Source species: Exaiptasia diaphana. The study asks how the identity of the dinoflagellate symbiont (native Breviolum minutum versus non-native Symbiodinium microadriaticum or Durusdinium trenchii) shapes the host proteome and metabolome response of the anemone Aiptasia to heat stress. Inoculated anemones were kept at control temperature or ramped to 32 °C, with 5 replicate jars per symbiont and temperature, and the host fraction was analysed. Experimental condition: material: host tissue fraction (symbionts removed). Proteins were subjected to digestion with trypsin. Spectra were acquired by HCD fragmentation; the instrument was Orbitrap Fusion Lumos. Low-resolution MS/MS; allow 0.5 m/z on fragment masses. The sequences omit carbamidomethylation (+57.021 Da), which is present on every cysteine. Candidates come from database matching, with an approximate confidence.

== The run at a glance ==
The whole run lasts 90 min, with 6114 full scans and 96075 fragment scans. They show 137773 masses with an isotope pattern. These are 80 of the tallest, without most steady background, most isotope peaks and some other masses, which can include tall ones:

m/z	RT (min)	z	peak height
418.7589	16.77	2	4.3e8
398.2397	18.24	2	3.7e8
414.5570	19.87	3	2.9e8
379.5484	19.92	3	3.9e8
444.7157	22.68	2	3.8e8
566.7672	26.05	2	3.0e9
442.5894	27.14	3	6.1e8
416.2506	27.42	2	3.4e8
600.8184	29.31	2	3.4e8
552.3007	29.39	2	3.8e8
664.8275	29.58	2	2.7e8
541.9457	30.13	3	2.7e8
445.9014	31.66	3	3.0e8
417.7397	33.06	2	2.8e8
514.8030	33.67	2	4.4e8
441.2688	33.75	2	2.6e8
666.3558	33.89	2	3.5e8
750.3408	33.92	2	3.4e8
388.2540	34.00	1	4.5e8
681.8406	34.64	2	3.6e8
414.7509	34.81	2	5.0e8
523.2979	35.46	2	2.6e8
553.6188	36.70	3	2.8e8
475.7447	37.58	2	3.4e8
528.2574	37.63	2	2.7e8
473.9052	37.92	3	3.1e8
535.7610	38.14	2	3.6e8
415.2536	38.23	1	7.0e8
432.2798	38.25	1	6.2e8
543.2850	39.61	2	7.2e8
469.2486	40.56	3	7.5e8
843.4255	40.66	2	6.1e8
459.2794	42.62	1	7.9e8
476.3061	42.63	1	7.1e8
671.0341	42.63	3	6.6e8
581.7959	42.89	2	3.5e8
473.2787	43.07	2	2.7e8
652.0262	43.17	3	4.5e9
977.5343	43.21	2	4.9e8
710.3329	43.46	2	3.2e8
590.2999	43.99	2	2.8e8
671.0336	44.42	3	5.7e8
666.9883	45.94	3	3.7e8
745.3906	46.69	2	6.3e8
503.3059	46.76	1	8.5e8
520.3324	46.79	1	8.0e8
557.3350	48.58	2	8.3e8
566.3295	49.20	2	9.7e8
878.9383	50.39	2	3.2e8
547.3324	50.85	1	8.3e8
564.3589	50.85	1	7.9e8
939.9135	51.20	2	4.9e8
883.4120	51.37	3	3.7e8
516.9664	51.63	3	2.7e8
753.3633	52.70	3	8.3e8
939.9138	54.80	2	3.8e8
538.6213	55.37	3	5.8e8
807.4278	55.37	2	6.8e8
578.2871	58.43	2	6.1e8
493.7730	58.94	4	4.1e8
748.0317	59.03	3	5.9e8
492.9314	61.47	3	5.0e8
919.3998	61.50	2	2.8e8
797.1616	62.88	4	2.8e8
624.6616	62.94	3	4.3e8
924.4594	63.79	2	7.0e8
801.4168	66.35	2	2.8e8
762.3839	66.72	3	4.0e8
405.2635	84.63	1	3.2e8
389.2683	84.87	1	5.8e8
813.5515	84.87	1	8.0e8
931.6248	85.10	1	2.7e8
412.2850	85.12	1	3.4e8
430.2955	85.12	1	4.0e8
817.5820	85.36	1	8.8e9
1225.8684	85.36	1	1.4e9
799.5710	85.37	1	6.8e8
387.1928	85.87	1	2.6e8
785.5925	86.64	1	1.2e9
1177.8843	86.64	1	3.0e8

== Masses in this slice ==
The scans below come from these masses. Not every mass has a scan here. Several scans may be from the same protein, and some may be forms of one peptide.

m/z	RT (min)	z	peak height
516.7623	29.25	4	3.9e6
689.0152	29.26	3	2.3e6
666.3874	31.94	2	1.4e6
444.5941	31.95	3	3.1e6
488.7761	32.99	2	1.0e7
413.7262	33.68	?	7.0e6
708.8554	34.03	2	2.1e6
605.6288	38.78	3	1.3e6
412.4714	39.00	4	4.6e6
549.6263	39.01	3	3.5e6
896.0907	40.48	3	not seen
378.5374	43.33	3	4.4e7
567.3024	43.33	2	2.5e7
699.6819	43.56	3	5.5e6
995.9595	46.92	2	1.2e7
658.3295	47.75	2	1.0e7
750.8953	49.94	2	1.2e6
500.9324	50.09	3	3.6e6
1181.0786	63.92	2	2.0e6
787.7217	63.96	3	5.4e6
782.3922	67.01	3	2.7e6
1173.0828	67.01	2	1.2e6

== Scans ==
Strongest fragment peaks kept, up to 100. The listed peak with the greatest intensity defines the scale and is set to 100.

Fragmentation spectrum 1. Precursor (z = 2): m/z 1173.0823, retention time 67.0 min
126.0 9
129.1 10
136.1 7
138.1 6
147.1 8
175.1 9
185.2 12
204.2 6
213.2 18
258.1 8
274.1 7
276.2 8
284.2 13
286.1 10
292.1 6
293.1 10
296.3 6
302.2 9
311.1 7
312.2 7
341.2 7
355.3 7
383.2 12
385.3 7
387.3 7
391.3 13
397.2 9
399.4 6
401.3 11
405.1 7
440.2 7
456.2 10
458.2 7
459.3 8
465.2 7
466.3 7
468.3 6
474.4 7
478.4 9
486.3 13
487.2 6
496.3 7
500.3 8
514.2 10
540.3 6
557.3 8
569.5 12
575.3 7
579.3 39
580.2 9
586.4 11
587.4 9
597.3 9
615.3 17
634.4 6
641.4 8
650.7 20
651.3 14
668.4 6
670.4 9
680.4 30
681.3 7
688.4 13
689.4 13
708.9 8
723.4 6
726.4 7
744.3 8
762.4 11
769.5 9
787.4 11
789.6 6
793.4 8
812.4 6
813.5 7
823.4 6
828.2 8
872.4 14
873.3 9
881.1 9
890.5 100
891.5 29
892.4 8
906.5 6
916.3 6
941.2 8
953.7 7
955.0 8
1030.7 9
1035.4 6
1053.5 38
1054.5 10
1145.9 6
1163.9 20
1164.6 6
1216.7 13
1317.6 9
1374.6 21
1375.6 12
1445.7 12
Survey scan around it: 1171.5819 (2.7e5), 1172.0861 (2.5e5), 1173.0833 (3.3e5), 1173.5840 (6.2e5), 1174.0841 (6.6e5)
Matches:
* VLTSLTGDLAGTYYPLTGMDEK (99%)
From: Arginine kinase (A0A913WVJ4)
Matched peaks:
  129.1 y1-H2O
  136.1 imm(Y)
  147.1 y1
  185.2 a2
  213.2 b2
  258.1 y2-H2O
  276.2 y2
  296.3 b3-H2O
  383.2 b4-H2O
  391.3 y3
  401.3 b4
  486.3 a5
  496.3 b5-H2O
  579.3 y5
  580.2 y5 13C
  597.3 b6-H2O
  615.3 b6
  680.4 y6
  681.3 y6 13C
  723.4 y13²⁺
  769.5 b8-H2O
  787.4 b8
  793.4 y7
  872.4 y8-H2O
  873.3 y8-H2O 13C
  890.5 y8
  891.5 y8 13C
  953.7 b10-H2O
  1053.5 y9
  1054.5 y9 13C
  1216.7 y10
  1317.6 y11
  1374.6 y12
  1375.6 y12 13C
  1445.7 y13

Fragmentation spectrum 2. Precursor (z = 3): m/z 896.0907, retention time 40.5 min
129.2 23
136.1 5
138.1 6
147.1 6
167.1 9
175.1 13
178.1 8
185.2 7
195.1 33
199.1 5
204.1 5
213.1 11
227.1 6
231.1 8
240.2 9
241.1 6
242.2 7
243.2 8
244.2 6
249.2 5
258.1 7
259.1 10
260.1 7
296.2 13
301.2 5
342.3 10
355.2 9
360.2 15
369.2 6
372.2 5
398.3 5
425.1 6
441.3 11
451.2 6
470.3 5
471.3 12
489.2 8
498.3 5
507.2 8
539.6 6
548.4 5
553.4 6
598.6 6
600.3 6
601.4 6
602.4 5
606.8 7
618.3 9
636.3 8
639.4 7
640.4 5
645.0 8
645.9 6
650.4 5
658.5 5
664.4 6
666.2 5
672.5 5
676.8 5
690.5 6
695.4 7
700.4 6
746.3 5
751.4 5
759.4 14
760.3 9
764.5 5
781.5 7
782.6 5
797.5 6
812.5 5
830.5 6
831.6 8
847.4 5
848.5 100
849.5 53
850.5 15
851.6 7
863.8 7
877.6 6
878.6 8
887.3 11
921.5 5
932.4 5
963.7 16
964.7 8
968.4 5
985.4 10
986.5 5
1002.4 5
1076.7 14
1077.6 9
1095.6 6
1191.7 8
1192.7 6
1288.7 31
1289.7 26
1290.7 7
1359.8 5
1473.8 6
Matches:
* GHTSDM(+15.99)NPEKVNAPDLDPSNVYIR as its M+1 isotope (99%)
From: Arginine kinase (A0A913WVJ4)
Matched peaks:
  136.1 imm(Y)
  167.1 a2
  175.1 y1
  195.1 b2
  296.2 b3
  355.2 a4
  451.2 y3
  470.3 a5
  498.3 b5
  606.8 b11²⁺
  751.4 y6
  759.4 b7
  760.3 b7 13C
  830.5 y7-H2O
  848.5 y7
  849.5 y7 13C
  963.7 y8 or y17²⁺
  985.4 b9
  986.5 b9 13C
  1076.7 y9
  1077.6 y9 13C
  1095.6 b10-H2O
  1191.7 y10
  1192.7 y10 13C
  1288.7 y11
  1289.7 y11 13C
  1359.8 y12
  1473.8 y13

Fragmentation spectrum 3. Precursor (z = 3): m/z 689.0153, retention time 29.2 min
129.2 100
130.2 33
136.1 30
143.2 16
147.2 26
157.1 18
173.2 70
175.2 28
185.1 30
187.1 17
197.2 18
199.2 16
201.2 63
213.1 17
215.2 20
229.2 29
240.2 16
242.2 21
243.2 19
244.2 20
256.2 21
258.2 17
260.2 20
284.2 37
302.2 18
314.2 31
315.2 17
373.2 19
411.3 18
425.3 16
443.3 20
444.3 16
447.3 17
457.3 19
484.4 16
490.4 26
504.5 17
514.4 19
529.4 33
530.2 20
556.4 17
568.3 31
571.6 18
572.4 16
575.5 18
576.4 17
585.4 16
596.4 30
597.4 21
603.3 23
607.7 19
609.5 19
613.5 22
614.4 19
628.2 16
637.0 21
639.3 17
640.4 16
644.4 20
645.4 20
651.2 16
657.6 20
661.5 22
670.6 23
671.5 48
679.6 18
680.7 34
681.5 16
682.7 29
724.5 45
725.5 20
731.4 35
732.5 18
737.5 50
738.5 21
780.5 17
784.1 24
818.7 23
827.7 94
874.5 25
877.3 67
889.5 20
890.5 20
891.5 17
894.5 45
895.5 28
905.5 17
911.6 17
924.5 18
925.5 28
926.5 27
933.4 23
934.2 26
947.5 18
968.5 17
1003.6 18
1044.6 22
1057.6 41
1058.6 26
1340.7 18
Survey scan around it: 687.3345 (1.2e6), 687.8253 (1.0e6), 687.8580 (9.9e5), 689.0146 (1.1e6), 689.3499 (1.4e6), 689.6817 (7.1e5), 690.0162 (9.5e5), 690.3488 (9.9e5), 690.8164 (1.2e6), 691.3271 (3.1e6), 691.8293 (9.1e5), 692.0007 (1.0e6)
Matches:
* DRPNIKPWYYSDERPK as its M+1 isotope (99%)
From: Glutathione S-transferase (A0A913XSU7)
Matched peaks:
  129.2 y1-H2O
  136.1 imm(Y)
  147.2 y1
  185.1 b3²⁺
  242.2 b4²⁺
  244.2 y2
  411.3 b7²⁺
  504.5 b8²⁺
  529.4 y4
  568.3 a5
  596.4 b5
  644.4 y5
  724.5 b6
  725.5 b6 13C
  731.4 y6
  732.5 y6 13C
  894.5 y7
  895.5 y7 13C
  1057.6 y8
  1058.6 y8 13C
  1340.7 y10

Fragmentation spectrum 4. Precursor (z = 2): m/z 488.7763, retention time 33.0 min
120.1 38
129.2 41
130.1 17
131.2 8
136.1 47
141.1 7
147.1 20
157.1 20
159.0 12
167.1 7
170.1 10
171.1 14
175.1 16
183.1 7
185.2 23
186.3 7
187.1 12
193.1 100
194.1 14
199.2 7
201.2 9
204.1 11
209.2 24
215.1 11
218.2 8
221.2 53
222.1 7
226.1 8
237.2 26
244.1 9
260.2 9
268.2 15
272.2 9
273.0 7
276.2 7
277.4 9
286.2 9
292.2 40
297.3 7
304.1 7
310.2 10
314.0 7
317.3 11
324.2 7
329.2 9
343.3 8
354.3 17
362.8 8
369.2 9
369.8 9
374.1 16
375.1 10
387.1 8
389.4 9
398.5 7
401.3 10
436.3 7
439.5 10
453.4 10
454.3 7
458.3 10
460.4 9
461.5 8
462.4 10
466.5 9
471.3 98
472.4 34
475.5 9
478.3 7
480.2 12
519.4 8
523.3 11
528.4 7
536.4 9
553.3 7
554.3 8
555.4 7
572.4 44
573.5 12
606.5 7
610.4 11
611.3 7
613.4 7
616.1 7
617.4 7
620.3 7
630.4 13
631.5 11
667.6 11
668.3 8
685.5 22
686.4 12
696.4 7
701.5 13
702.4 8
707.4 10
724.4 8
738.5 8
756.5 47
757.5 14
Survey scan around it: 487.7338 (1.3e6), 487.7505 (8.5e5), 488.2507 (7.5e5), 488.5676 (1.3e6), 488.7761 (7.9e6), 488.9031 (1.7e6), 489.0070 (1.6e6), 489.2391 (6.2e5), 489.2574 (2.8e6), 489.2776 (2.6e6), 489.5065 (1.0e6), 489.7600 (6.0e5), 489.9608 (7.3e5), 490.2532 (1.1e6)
Matches:
* GYALTPGLGK (99%)
From: Arginine kinase (A0A913WVJ4)
Matched peaks:
  129.2 y1-H2O
  136.1 imm(Y)
  147.1 y1
  187.1 y2-NH3
  193.1 a2
  204.1 y2 or b2-NH3
  221.2 b2
  292.2 b3
  317.3 y3
  460.4 y9²⁺
  471.3 y5
  472.4 y5 13C
  478.3 a5
  554.3 y6-H2O
  572.4 y6
  573.5 y6 13C
  685.5 y7
  686.4 y7 13C
  738.5 y8-H2O
  756.5 y8
  757.5 y8 13C

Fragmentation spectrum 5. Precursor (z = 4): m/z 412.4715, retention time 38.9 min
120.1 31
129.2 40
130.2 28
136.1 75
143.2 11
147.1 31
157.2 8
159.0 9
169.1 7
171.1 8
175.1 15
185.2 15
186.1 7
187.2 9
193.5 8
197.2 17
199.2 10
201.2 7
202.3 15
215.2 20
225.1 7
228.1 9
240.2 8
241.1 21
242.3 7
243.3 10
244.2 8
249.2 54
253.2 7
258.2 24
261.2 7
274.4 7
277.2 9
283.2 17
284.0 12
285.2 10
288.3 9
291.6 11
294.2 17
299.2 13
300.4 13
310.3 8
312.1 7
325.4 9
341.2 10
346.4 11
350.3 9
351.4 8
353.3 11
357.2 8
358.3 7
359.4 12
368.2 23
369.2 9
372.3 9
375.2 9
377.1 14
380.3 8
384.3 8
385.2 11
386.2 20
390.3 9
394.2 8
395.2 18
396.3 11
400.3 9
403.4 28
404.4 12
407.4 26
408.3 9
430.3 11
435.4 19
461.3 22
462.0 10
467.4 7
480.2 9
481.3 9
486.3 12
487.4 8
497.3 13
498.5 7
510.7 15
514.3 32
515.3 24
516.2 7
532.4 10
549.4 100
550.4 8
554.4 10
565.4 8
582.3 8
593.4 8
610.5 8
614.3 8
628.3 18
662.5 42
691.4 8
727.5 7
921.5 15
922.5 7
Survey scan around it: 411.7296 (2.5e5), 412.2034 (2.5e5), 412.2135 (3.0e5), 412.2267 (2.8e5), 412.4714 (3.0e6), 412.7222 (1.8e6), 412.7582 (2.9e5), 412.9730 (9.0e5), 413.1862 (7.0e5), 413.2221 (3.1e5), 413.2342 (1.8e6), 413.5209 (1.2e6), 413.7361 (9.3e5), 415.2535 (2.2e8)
Matches:
* TRQQLVDDHFLFK (99%)
From: Arginine kinase (A0A913WVJ4)
Matched peaks:
  120.1 imm(F)
  129.2 y1-H2O
  147.1 y1
  240.2 b2-H2O
  241.1 b2-NH3
  258.2 b2
  277.2 y2-NH3
  294.2 y2
  386.2 b3
  390.3 y3-NH3
  407.4 y3
  408.3 y3 13C
  461.3 y7²⁺
  486.3 a4
  497.3 b4-NH3
  514.3 b4
  554.4 y4
  691.4 y5
  921.5 y7
  922.5 y7 13C

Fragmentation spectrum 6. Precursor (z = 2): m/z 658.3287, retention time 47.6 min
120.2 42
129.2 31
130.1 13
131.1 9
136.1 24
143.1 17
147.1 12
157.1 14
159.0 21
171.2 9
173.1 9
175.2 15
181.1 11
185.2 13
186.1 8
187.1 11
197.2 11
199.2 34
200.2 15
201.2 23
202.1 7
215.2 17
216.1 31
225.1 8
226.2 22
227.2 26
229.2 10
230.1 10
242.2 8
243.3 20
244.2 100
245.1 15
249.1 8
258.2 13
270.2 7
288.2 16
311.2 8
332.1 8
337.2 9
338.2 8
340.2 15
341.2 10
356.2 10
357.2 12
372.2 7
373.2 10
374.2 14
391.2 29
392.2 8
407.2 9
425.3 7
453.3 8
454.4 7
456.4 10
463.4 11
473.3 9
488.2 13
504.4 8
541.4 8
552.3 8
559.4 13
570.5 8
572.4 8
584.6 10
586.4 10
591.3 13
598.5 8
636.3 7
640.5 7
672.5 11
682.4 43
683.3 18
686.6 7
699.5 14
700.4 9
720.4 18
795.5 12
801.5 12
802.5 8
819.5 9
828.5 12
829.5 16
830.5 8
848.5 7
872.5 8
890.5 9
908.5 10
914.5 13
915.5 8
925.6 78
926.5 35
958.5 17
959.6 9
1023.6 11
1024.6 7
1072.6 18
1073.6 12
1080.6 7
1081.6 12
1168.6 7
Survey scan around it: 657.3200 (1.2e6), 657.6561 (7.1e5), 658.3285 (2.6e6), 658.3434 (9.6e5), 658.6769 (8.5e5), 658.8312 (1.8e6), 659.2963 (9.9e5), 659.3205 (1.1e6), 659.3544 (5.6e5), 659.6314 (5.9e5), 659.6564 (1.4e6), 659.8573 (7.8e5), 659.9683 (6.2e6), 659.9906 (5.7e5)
Matches:
* NEFPELLNDPK (99%)
From: Arginine kinase (A0A913WVJ4)
Matched peaks:
  120.2 imm(F)
  129.2 y1-H2O
  147.1 y1
  216.1 a2
  226.2 b2-H2O or y2-H2O
  227.2 b2-NH3 or y2-NH3
  244.2 y2 or b2
  373.2 b3-H2O
  374.2 b3-NH3
  391.2 b3
  392.2 b3 13C
  463.4 y8²⁺
  473.3 y4
  488.2 b4
  586.4 y5
  682.4 y6-NH3
  683.3 y6-NH3 13C
  699.5 y6
  828.5 y7
  908.5 y8-NH3
  925.6 y8
  926.5 y8 13C
  1072.6 y9
  1073.6 y9 13C

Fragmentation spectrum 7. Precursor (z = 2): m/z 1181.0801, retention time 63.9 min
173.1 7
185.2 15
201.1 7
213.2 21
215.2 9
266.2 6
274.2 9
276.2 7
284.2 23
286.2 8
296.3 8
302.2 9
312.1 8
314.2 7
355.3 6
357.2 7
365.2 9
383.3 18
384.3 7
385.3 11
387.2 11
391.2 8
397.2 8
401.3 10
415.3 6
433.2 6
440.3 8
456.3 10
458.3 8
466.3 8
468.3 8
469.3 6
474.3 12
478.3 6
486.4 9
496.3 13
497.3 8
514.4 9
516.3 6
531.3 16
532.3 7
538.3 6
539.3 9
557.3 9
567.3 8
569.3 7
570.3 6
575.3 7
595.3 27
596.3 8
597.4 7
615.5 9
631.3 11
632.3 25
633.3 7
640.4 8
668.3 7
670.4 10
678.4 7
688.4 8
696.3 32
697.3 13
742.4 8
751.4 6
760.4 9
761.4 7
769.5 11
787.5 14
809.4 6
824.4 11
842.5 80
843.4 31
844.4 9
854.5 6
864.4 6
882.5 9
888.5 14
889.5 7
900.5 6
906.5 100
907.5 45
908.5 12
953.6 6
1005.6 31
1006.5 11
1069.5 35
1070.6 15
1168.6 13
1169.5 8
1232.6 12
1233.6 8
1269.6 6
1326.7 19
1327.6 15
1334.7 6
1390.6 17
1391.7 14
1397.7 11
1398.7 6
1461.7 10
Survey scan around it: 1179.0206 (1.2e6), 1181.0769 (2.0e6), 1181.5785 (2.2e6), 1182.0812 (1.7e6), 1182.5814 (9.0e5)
Against scan 1, the neutral mass is about 16.00 Da heavier. Shared peaks include scan 1's b2, b4, b6, b8, y2 and y3. Moved by the same mass: scan 1's y5 to 595.3, y6 to 696.3, y7 to 809.4, y8 to 906.5, y9 to 1069.5.
Matches:
* VLTSLTGDLAGTYYPLTGM(+15.99)DEK (99%)
From: Arginine kinase (A0A913WVJ4)
Matched peaks:
  185.2 a2
  213.2 b2
  276.2 y2
  286.2 a3
  296.3 b3-H2O
  314.2 b3
  383.3 b4-H2O
  391.2 y3
  401.3 b4
  486.4 a5
  496.3 b5-H2O
  514.4 b5
  538.3 y4
  595.3 y5
  596.3 y5 13C
  615.5 b6
  678.4 y6-H2O
  696.3 y6
  697.3 y6 13C
  769.5 b8-H2O
  787.5 b8
  809.4 y7
  882.5 b9-H2O
  888.5 y8-H2O
  900.5 b9
  906.5 y8
  907.5 y8 13C
  953.6 b10-H2O
  1069.5 y9
  1070.6 y9 13C
  1232.6 y10
  1233.6 y10 13C
  1390.6 y12
  1391.7 y12 13C
  1461.7 y13

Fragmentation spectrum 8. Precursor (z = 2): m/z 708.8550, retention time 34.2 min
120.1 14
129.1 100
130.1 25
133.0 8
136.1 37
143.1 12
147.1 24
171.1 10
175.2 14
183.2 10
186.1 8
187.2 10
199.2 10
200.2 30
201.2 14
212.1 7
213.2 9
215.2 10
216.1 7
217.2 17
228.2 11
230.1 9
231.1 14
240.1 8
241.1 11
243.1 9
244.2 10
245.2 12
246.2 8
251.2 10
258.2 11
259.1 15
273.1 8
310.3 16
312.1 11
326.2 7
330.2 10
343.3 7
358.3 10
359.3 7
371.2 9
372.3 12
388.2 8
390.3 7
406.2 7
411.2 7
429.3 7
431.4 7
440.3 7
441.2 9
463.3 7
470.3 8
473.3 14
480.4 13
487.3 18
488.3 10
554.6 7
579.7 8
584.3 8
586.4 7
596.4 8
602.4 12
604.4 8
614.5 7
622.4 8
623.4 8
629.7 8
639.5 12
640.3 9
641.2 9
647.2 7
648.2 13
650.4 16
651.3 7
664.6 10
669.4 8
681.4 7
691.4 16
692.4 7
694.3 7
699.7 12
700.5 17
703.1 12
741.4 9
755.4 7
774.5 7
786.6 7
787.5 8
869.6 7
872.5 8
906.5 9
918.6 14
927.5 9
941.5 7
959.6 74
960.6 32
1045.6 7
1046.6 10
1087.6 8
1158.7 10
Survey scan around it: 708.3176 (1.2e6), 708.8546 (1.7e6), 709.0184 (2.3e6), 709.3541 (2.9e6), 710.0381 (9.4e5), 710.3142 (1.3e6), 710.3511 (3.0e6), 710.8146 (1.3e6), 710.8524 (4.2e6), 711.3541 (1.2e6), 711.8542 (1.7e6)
Matches:
* EEAKPFIEYYK (99%)
From: Glutathione S-transferase (A0A913XSU7)
Matched peaks:
  120.1 imm(F)
  129.1 y1-H2O
  136.1 imm(Y)
  147.1 y1
  231.1 a2
  241.1 b2-H2O
  259.1 b2
  310.3 y2
  312.1 b3-H2O
  330.2 b3
  358.3 y5²⁺
  440.3 b4-H2O
  441.2 b4-NH3
  473.3 y3
  480.4 y7²⁺
  584.3 y4-H2O
  602.4 y4
  927.5 b8-NH3
  941.5 y7-H2O
  959.6 y7
  960.6 y7 13C
  1087.6 y8
  1158.7 y9

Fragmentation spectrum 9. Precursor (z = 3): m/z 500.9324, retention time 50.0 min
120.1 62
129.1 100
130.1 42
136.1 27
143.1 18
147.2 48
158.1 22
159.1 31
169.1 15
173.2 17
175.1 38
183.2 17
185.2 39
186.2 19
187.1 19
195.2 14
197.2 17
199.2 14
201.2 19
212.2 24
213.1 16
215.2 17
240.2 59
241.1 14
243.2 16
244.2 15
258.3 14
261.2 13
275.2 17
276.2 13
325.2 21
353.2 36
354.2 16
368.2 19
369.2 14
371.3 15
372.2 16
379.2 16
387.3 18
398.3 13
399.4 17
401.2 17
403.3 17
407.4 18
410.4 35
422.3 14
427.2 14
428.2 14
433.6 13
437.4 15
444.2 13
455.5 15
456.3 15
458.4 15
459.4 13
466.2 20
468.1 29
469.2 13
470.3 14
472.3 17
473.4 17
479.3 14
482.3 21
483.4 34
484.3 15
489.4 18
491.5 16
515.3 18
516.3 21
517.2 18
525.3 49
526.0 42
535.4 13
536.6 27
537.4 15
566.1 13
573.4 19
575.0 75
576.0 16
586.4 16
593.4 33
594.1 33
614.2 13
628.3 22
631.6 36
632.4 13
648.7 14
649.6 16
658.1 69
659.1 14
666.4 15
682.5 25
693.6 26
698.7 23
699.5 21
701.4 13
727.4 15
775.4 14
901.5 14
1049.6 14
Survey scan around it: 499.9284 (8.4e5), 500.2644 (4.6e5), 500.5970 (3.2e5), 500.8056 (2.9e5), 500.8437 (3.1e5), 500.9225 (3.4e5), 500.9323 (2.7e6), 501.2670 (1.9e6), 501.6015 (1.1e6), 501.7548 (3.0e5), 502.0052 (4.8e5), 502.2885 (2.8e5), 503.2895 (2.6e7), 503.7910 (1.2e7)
Matches:
* (-17.03)-QQLVDDHFLFKK (99%)
From: Arginine kinase (A0A913WVJ4)
Matched peaks:
  120.1 imm(F)
  129.1 y1-H2O
  147.2 y1
  212.2 a2
  240.2 b2
  258.3 y2-NH3
  275.2 y2
  325.2 a3
  353.2 b3
  410.4 y6²⁺ or b7²⁺
  422.3 y3
  468.1 y7²⁺
  525.3 y8²⁺
  535.4 y4
  575.0 y9²⁺
  631.6 y10²⁺
  682.5 y5
  1049.6 y8

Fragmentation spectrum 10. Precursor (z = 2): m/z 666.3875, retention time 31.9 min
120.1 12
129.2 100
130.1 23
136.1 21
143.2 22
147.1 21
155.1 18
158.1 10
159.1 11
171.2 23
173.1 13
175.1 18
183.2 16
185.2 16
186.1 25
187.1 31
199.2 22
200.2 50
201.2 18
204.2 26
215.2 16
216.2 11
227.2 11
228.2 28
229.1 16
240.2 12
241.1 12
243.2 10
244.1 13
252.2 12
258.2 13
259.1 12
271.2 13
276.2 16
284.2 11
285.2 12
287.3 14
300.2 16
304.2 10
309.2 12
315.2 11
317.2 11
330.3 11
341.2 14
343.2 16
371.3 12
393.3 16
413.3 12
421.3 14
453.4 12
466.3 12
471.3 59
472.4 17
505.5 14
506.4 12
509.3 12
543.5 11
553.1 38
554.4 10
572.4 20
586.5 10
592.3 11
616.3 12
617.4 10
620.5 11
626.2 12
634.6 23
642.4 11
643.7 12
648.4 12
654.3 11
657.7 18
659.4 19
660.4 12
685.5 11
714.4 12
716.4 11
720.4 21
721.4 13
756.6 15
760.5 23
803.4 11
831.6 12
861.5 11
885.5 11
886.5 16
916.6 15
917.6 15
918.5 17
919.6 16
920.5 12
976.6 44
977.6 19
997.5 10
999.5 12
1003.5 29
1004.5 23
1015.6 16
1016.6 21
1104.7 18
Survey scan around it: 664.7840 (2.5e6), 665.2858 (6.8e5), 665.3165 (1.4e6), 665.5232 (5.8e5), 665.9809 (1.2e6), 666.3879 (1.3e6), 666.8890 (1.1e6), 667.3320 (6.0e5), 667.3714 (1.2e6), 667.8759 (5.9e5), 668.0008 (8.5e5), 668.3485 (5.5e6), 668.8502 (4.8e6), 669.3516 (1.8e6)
Relative to scan 4, this peptide measures about 355.22 Da heavier. Shared peaks include scan 4's y1, y3, y5, y6, y7 and y8.
Matches:
* NLKGYALTPGLGK (99%)
From: Arginine kinase (A0A913WVJ4)
Matched peaks:
  129.2 y1-H2O
  136.1 imm(Y)
  147.1 y1
  186.1 y2-H2O
  187.1 y2-NH3
  200.2 a2
  204.2 y2
  228.2 b2
  300.2 y3-NH3
  317.2 y3
  413.3 b4
  471.3 y5
  472.4 y5 13C
  553.1 y11²⁺
  554.4 y6-H2O
  572.4 y6
  685.5 y7
  756.6 y8
  760.5 b7
  861.5 b8
  919.6 y9
  920.5 y9 13C
  976.6 y10
  977.6 y10 13C
  1015.6 b10
  1104.7 y11

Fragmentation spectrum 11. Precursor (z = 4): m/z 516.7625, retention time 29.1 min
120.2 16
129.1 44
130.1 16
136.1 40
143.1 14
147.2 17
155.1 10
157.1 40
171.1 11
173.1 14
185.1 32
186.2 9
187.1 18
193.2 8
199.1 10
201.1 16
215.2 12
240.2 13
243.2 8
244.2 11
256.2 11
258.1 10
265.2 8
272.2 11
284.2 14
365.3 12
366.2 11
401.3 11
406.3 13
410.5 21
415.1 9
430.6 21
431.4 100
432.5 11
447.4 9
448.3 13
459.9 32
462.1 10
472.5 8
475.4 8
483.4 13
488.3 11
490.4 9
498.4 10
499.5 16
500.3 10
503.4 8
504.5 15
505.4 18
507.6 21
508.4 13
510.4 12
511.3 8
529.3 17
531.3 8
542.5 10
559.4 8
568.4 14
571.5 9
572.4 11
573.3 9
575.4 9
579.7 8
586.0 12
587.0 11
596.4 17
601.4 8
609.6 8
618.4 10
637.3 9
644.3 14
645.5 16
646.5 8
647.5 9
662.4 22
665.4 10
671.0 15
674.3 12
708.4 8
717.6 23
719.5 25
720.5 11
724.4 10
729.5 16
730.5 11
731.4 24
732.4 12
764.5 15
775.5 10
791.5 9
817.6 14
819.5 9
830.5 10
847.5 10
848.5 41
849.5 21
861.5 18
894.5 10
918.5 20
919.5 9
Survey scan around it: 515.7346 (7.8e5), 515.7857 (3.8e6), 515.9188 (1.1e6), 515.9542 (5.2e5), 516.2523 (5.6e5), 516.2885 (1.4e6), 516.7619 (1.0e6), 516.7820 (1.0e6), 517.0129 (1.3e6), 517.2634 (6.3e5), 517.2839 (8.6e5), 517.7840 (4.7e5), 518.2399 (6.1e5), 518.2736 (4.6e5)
Matches:
* DRPNIKPWYYSDERPK (99%)
From: Glutathione S-transferase (A0A913XSU7)
Matched peaks:
  129.1 y1-H2O
  136.1 imm(Y)
  147.2 y1
  185.1 b3²⁺
  244.2 y2
  272.2 b2
  483.4 b4
  504.5 b8²⁺
  529.3 y4 or y8²⁺
  586.0 b9²⁺
  596.4 b5
  644.3 y5
  671.0 y10²⁺
  724.4 b6
  731.4 y6
  732.4 y6 13C
  791.5 y12²⁺
  848.5 y13²⁺
  894.5 y7

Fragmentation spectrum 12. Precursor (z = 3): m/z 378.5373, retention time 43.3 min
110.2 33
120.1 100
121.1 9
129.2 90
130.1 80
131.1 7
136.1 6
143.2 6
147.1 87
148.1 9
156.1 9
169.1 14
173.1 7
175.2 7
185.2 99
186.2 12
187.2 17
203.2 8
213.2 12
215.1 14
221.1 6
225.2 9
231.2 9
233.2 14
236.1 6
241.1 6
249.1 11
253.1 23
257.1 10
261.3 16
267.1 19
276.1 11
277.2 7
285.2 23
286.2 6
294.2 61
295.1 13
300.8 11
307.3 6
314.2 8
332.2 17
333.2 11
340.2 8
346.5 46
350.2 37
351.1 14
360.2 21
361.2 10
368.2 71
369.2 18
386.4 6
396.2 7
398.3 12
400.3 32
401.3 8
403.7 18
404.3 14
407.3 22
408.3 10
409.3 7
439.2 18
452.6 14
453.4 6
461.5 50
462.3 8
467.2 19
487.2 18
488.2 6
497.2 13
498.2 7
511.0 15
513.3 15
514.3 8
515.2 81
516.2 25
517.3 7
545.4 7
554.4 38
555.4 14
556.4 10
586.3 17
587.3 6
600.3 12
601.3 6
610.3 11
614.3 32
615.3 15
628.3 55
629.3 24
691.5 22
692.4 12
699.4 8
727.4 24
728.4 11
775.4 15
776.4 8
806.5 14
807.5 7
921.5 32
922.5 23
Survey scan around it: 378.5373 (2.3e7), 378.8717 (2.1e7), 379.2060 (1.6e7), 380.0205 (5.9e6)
Against scan 5, the neutral mass is about 513.27 Da lighter. Recurring here: that scan's y1, y2, y3, y4, y5, y7 and y7²⁺.
Matches:
* LVDDHFLFK (99%)
From: Arginine kinase (A0A913WVJ4)
Matched peaks:
  110.2 imm(H)
  120.1 imm(F)
  129.2 y1-H2O
  147.1 y1
  185.2 a2
  213.2 b2
  294.2 y2
  346.5 y5²⁺
  403.7 y6²⁺
  407.3 y3
  461.5 y7²⁺
  511.0 y8²⁺
  554.4 y4
  555.4 y4 13C
  691.5 y5
  692.4 y5 13C
  727.4 b6
  728.4 b6 13C
  806.5 y6
  807.5 y6 13C
  921.5 y7
  922.5 y7 13C

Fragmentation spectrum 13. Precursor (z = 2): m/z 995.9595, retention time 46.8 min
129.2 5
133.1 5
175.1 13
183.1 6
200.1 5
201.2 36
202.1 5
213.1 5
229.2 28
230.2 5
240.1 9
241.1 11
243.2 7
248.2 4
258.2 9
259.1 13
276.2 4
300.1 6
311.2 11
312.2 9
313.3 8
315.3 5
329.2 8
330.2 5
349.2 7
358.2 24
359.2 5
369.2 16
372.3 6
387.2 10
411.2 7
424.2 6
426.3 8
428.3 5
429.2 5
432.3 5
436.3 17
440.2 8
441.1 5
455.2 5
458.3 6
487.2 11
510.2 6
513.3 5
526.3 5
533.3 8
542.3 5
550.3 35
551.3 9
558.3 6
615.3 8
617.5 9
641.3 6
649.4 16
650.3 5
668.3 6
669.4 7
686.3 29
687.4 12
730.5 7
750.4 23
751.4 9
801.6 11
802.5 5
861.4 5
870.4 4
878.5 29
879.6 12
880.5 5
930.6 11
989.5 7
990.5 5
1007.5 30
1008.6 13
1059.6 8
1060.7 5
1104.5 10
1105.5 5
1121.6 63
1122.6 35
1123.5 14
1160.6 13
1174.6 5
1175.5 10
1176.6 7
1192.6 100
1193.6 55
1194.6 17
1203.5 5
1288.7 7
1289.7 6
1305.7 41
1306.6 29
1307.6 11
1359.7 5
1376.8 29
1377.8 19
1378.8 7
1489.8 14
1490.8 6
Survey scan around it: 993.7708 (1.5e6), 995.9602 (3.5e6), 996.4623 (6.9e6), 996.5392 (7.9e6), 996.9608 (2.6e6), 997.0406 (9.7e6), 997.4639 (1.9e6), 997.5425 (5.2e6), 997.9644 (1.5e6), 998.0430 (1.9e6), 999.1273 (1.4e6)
Matches: none found

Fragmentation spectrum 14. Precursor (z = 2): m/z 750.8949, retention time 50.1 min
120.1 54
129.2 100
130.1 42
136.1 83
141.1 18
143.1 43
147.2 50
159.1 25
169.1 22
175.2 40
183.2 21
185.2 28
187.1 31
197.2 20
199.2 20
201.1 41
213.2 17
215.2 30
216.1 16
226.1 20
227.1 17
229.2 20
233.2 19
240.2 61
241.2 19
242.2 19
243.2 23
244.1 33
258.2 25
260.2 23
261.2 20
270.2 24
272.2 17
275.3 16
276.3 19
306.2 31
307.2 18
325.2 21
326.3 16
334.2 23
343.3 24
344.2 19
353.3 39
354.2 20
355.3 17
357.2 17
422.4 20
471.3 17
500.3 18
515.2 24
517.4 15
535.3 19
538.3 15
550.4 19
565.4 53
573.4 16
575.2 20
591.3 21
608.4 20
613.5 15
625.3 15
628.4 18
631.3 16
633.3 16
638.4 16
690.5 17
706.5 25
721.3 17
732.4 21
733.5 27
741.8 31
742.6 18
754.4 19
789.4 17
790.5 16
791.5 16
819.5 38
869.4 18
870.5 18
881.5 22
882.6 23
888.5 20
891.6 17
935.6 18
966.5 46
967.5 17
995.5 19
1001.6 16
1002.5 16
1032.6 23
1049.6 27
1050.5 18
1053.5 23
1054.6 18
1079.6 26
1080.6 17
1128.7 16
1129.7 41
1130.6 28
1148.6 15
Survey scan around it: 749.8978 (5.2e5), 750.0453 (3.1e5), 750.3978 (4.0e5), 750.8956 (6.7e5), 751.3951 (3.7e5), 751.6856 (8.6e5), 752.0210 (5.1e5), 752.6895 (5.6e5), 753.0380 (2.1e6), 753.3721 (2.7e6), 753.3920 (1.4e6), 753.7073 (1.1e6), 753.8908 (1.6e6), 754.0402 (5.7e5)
The same neutral mass as scan 9, in a different charge state and at about the same time. The peaks in common include that scan's b2, b3, y1, y2, y3, y4 and y8.
Matches:
* (-17.03)-QQLVDDHFLFKK (99%)
From: Arginine kinase (A0A913WVJ4)
Matched peaks:
  120.1 imm(F)
  129.2 y1-H2O
  147.2 y1
  240.2 b2
  275.3 y2
  325.2 a3
  353.3 b3
  422.4 y3
  535.3 y4
  550.4 b5-NH3
  741.8 precursor-H2O²⁺
  819.5 y6
  966.5 b8
  967.5 b8 13C
  1032.6 y8-NH3
  1049.6 y8
  1050.5 y8 13C
  1079.6 b9
  1080.6 b9 13C
  1148.6 y9

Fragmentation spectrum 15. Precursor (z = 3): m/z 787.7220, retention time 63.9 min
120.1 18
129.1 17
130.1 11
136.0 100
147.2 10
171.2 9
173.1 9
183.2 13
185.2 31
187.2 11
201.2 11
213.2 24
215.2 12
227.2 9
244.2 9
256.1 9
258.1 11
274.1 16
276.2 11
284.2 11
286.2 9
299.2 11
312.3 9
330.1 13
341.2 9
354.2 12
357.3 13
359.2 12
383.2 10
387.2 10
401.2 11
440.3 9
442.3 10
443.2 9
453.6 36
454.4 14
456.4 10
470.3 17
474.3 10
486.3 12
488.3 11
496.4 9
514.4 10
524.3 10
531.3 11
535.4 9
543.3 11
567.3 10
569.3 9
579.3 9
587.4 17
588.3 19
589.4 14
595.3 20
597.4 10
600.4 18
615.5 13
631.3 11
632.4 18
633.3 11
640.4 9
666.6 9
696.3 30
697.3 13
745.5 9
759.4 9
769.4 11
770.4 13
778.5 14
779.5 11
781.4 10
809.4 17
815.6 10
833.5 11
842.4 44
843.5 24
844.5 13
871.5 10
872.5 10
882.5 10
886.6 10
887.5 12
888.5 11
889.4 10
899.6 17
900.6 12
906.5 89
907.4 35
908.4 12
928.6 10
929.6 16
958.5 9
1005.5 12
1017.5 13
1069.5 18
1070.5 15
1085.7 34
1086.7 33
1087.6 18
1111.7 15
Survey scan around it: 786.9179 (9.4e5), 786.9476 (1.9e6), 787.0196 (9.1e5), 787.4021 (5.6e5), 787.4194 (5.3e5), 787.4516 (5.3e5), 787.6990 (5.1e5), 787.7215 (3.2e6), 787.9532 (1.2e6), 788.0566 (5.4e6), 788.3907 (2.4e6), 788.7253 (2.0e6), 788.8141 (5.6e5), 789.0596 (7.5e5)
Same neutral mass as scan 7, in a different charge state and at about the same time. Shared peaks include that scan's b5, b6, y2, y5, y6, y7, y8 and y9.
Matches:
* VLTSLTGDLAGTYYPLTGM(+15.99)DEK (99%)
From: Arginine kinase (A0A913WVJ4)
Matched peaks:
  129.1 y1-H2O
  136.0 imm(Y)
  147.2 y1
  185.2 a2
  213.2 b2
  276.2 y2
  286.2 a3
  401.2 b4
  453.6 y8²⁺
  514.4 b5
  587.4 a6
  595.3 y5
  597.4 b6-H2O
  615.5 b6
  696.3 y6
  697.3 y6 13C
  769.4 b8-H2O
  809.4 y7
  833.5 b16²⁺
  906.5 y8
  907.4 y8 13C
  1069.5 y9
  1070.5 y9 13C
  1111.7 b12-H2O

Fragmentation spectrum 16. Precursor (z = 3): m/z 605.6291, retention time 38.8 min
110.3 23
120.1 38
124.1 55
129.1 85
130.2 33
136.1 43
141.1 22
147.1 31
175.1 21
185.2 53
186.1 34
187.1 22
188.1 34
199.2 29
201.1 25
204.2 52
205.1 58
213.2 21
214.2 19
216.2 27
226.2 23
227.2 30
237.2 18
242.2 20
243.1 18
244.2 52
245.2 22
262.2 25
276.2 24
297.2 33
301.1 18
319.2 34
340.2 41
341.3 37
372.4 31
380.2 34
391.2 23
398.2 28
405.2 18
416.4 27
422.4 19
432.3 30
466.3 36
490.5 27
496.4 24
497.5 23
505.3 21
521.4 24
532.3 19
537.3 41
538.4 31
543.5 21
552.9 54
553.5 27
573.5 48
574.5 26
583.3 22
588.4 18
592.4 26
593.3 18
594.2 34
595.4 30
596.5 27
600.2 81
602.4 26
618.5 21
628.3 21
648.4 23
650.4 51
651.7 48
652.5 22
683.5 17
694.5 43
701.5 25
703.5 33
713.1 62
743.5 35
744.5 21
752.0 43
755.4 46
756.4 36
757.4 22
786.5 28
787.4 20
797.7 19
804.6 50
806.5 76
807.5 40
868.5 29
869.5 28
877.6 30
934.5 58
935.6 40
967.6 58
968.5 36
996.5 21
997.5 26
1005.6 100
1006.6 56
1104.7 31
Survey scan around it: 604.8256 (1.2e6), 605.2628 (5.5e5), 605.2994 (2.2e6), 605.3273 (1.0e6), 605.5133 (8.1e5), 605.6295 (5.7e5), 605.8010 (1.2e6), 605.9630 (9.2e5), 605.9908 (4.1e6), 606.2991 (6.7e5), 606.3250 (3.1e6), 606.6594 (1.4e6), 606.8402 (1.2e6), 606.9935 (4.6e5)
Relative to scan 6, this peptide measures about 499.22 Da heavier. Shared peaks include scan 6's b3 and y1. Shifted by that mass, divided by the ion's charge: that scan's y8²⁺ to 713.1 (y12²⁺ here).
Matches:
* NEFPELLNDPKCNPK (90%)
From: Arginine kinase (A0A913WVJ4)
Matched peaks:
  120.1 imm(F)
  129.1 y1-H2O
  147.1 y1
  216.2 a2
  226.2 y2-H2O or b2-H2O
  227.2 y2-NH3 or b2-NH3
  244.2 y2
  340.2 y3-H2O
  391.2 b3
  422.4 b7²⁺
  543.5 y9²⁺
  628.3 y5-H2O
  713.1 y12²⁺
  743.5 y6
  744.5 y6 13C
  786.5 b13²⁺ or y13²⁺

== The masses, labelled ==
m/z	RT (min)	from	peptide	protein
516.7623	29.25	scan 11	DRPNIKPWYYSDERPK	Glutathione S-transferase (A0A913XSU7)
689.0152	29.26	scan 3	DRPNIKPWYYSDERPK as its M+1 isotope	Glutathione S-transferase (A0A913XSU7)
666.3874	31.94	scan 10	NLKGYALTPGLGK	Arginine kinase (A0A913WVJ4)
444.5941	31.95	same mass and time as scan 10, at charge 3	NLKGYALTPGLGK	Arginine kinase (A0A913WVJ4)
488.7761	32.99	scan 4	GYALTPGLGK	Arginine kinase (A0A913WVJ4)
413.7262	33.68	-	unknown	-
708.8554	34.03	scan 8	EEAKPFIEYYK	Glutathione S-transferase (A0A913XSU7)
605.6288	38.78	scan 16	NEFPELLNDPKCNPK	Arginine kinase (A0A913WVJ4)
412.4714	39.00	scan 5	TRQQLVDDHFLFK	Arginine kinase (A0A913WVJ4)
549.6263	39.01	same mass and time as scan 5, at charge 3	TRQQLVDDHFLFK	Arginine kinase (A0A913WVJ4)
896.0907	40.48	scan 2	GHTSDM(+15.99)NPEKVNAPDLDPSNVYIR as its M+1 isotope	Arginine kinase (A0A913WVJ4)
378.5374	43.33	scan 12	LVDDHFLFK	Arginine kinase (A0A913WVJ4)
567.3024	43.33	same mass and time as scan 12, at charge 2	LVDDHFLFK	Arginine kinase (A0A913WVJ4)
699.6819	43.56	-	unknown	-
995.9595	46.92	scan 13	unknown	-
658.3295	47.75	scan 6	NEFPELLNDPK	Arginine kinase (A0A913WVJ4)
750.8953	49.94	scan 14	(-17.03)-QQLVDDHFLFKK	Arginine kinase (A0A913WVJ4)
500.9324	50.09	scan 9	(-17.03)-QQLVDDHFLFKK	Arginine kinase (A0A913WVJ4)
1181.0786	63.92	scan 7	VLTSLTGDLAGTYYPLTGM(+15.99)DEK	Arginine kinase (A0A913WVJ4)
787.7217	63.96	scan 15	VLTSLTGDLAGTYYPLTGM(+15.99)DEK	Arginine kinase (A0A913WVJ4)
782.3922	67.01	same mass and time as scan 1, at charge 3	VLTSLTGDLAGTYYPLTGMDEK	Arginine kinase (A0A913WVJ4)
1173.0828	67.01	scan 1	VLTSLTGDLAGTYYPLTGMDEK	Arginine kinase (A0A913WVJ4)

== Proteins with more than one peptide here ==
- Scans 1, 2, 4, 5, 6, 7, 9, 10, 12, 14, 15 and 16: 9 peptides of Arginine kinase (A0A913WVJ4). These scans cover residues 14-28, 102-125, 134-146 and 159-194 of its 713 residues.
- Scans 3, 8 and 11: 2 peptides of Glutathione S-transferase (A0A913XSU7). These scans cover residues 131-141 and 211-226 of its 232 residues.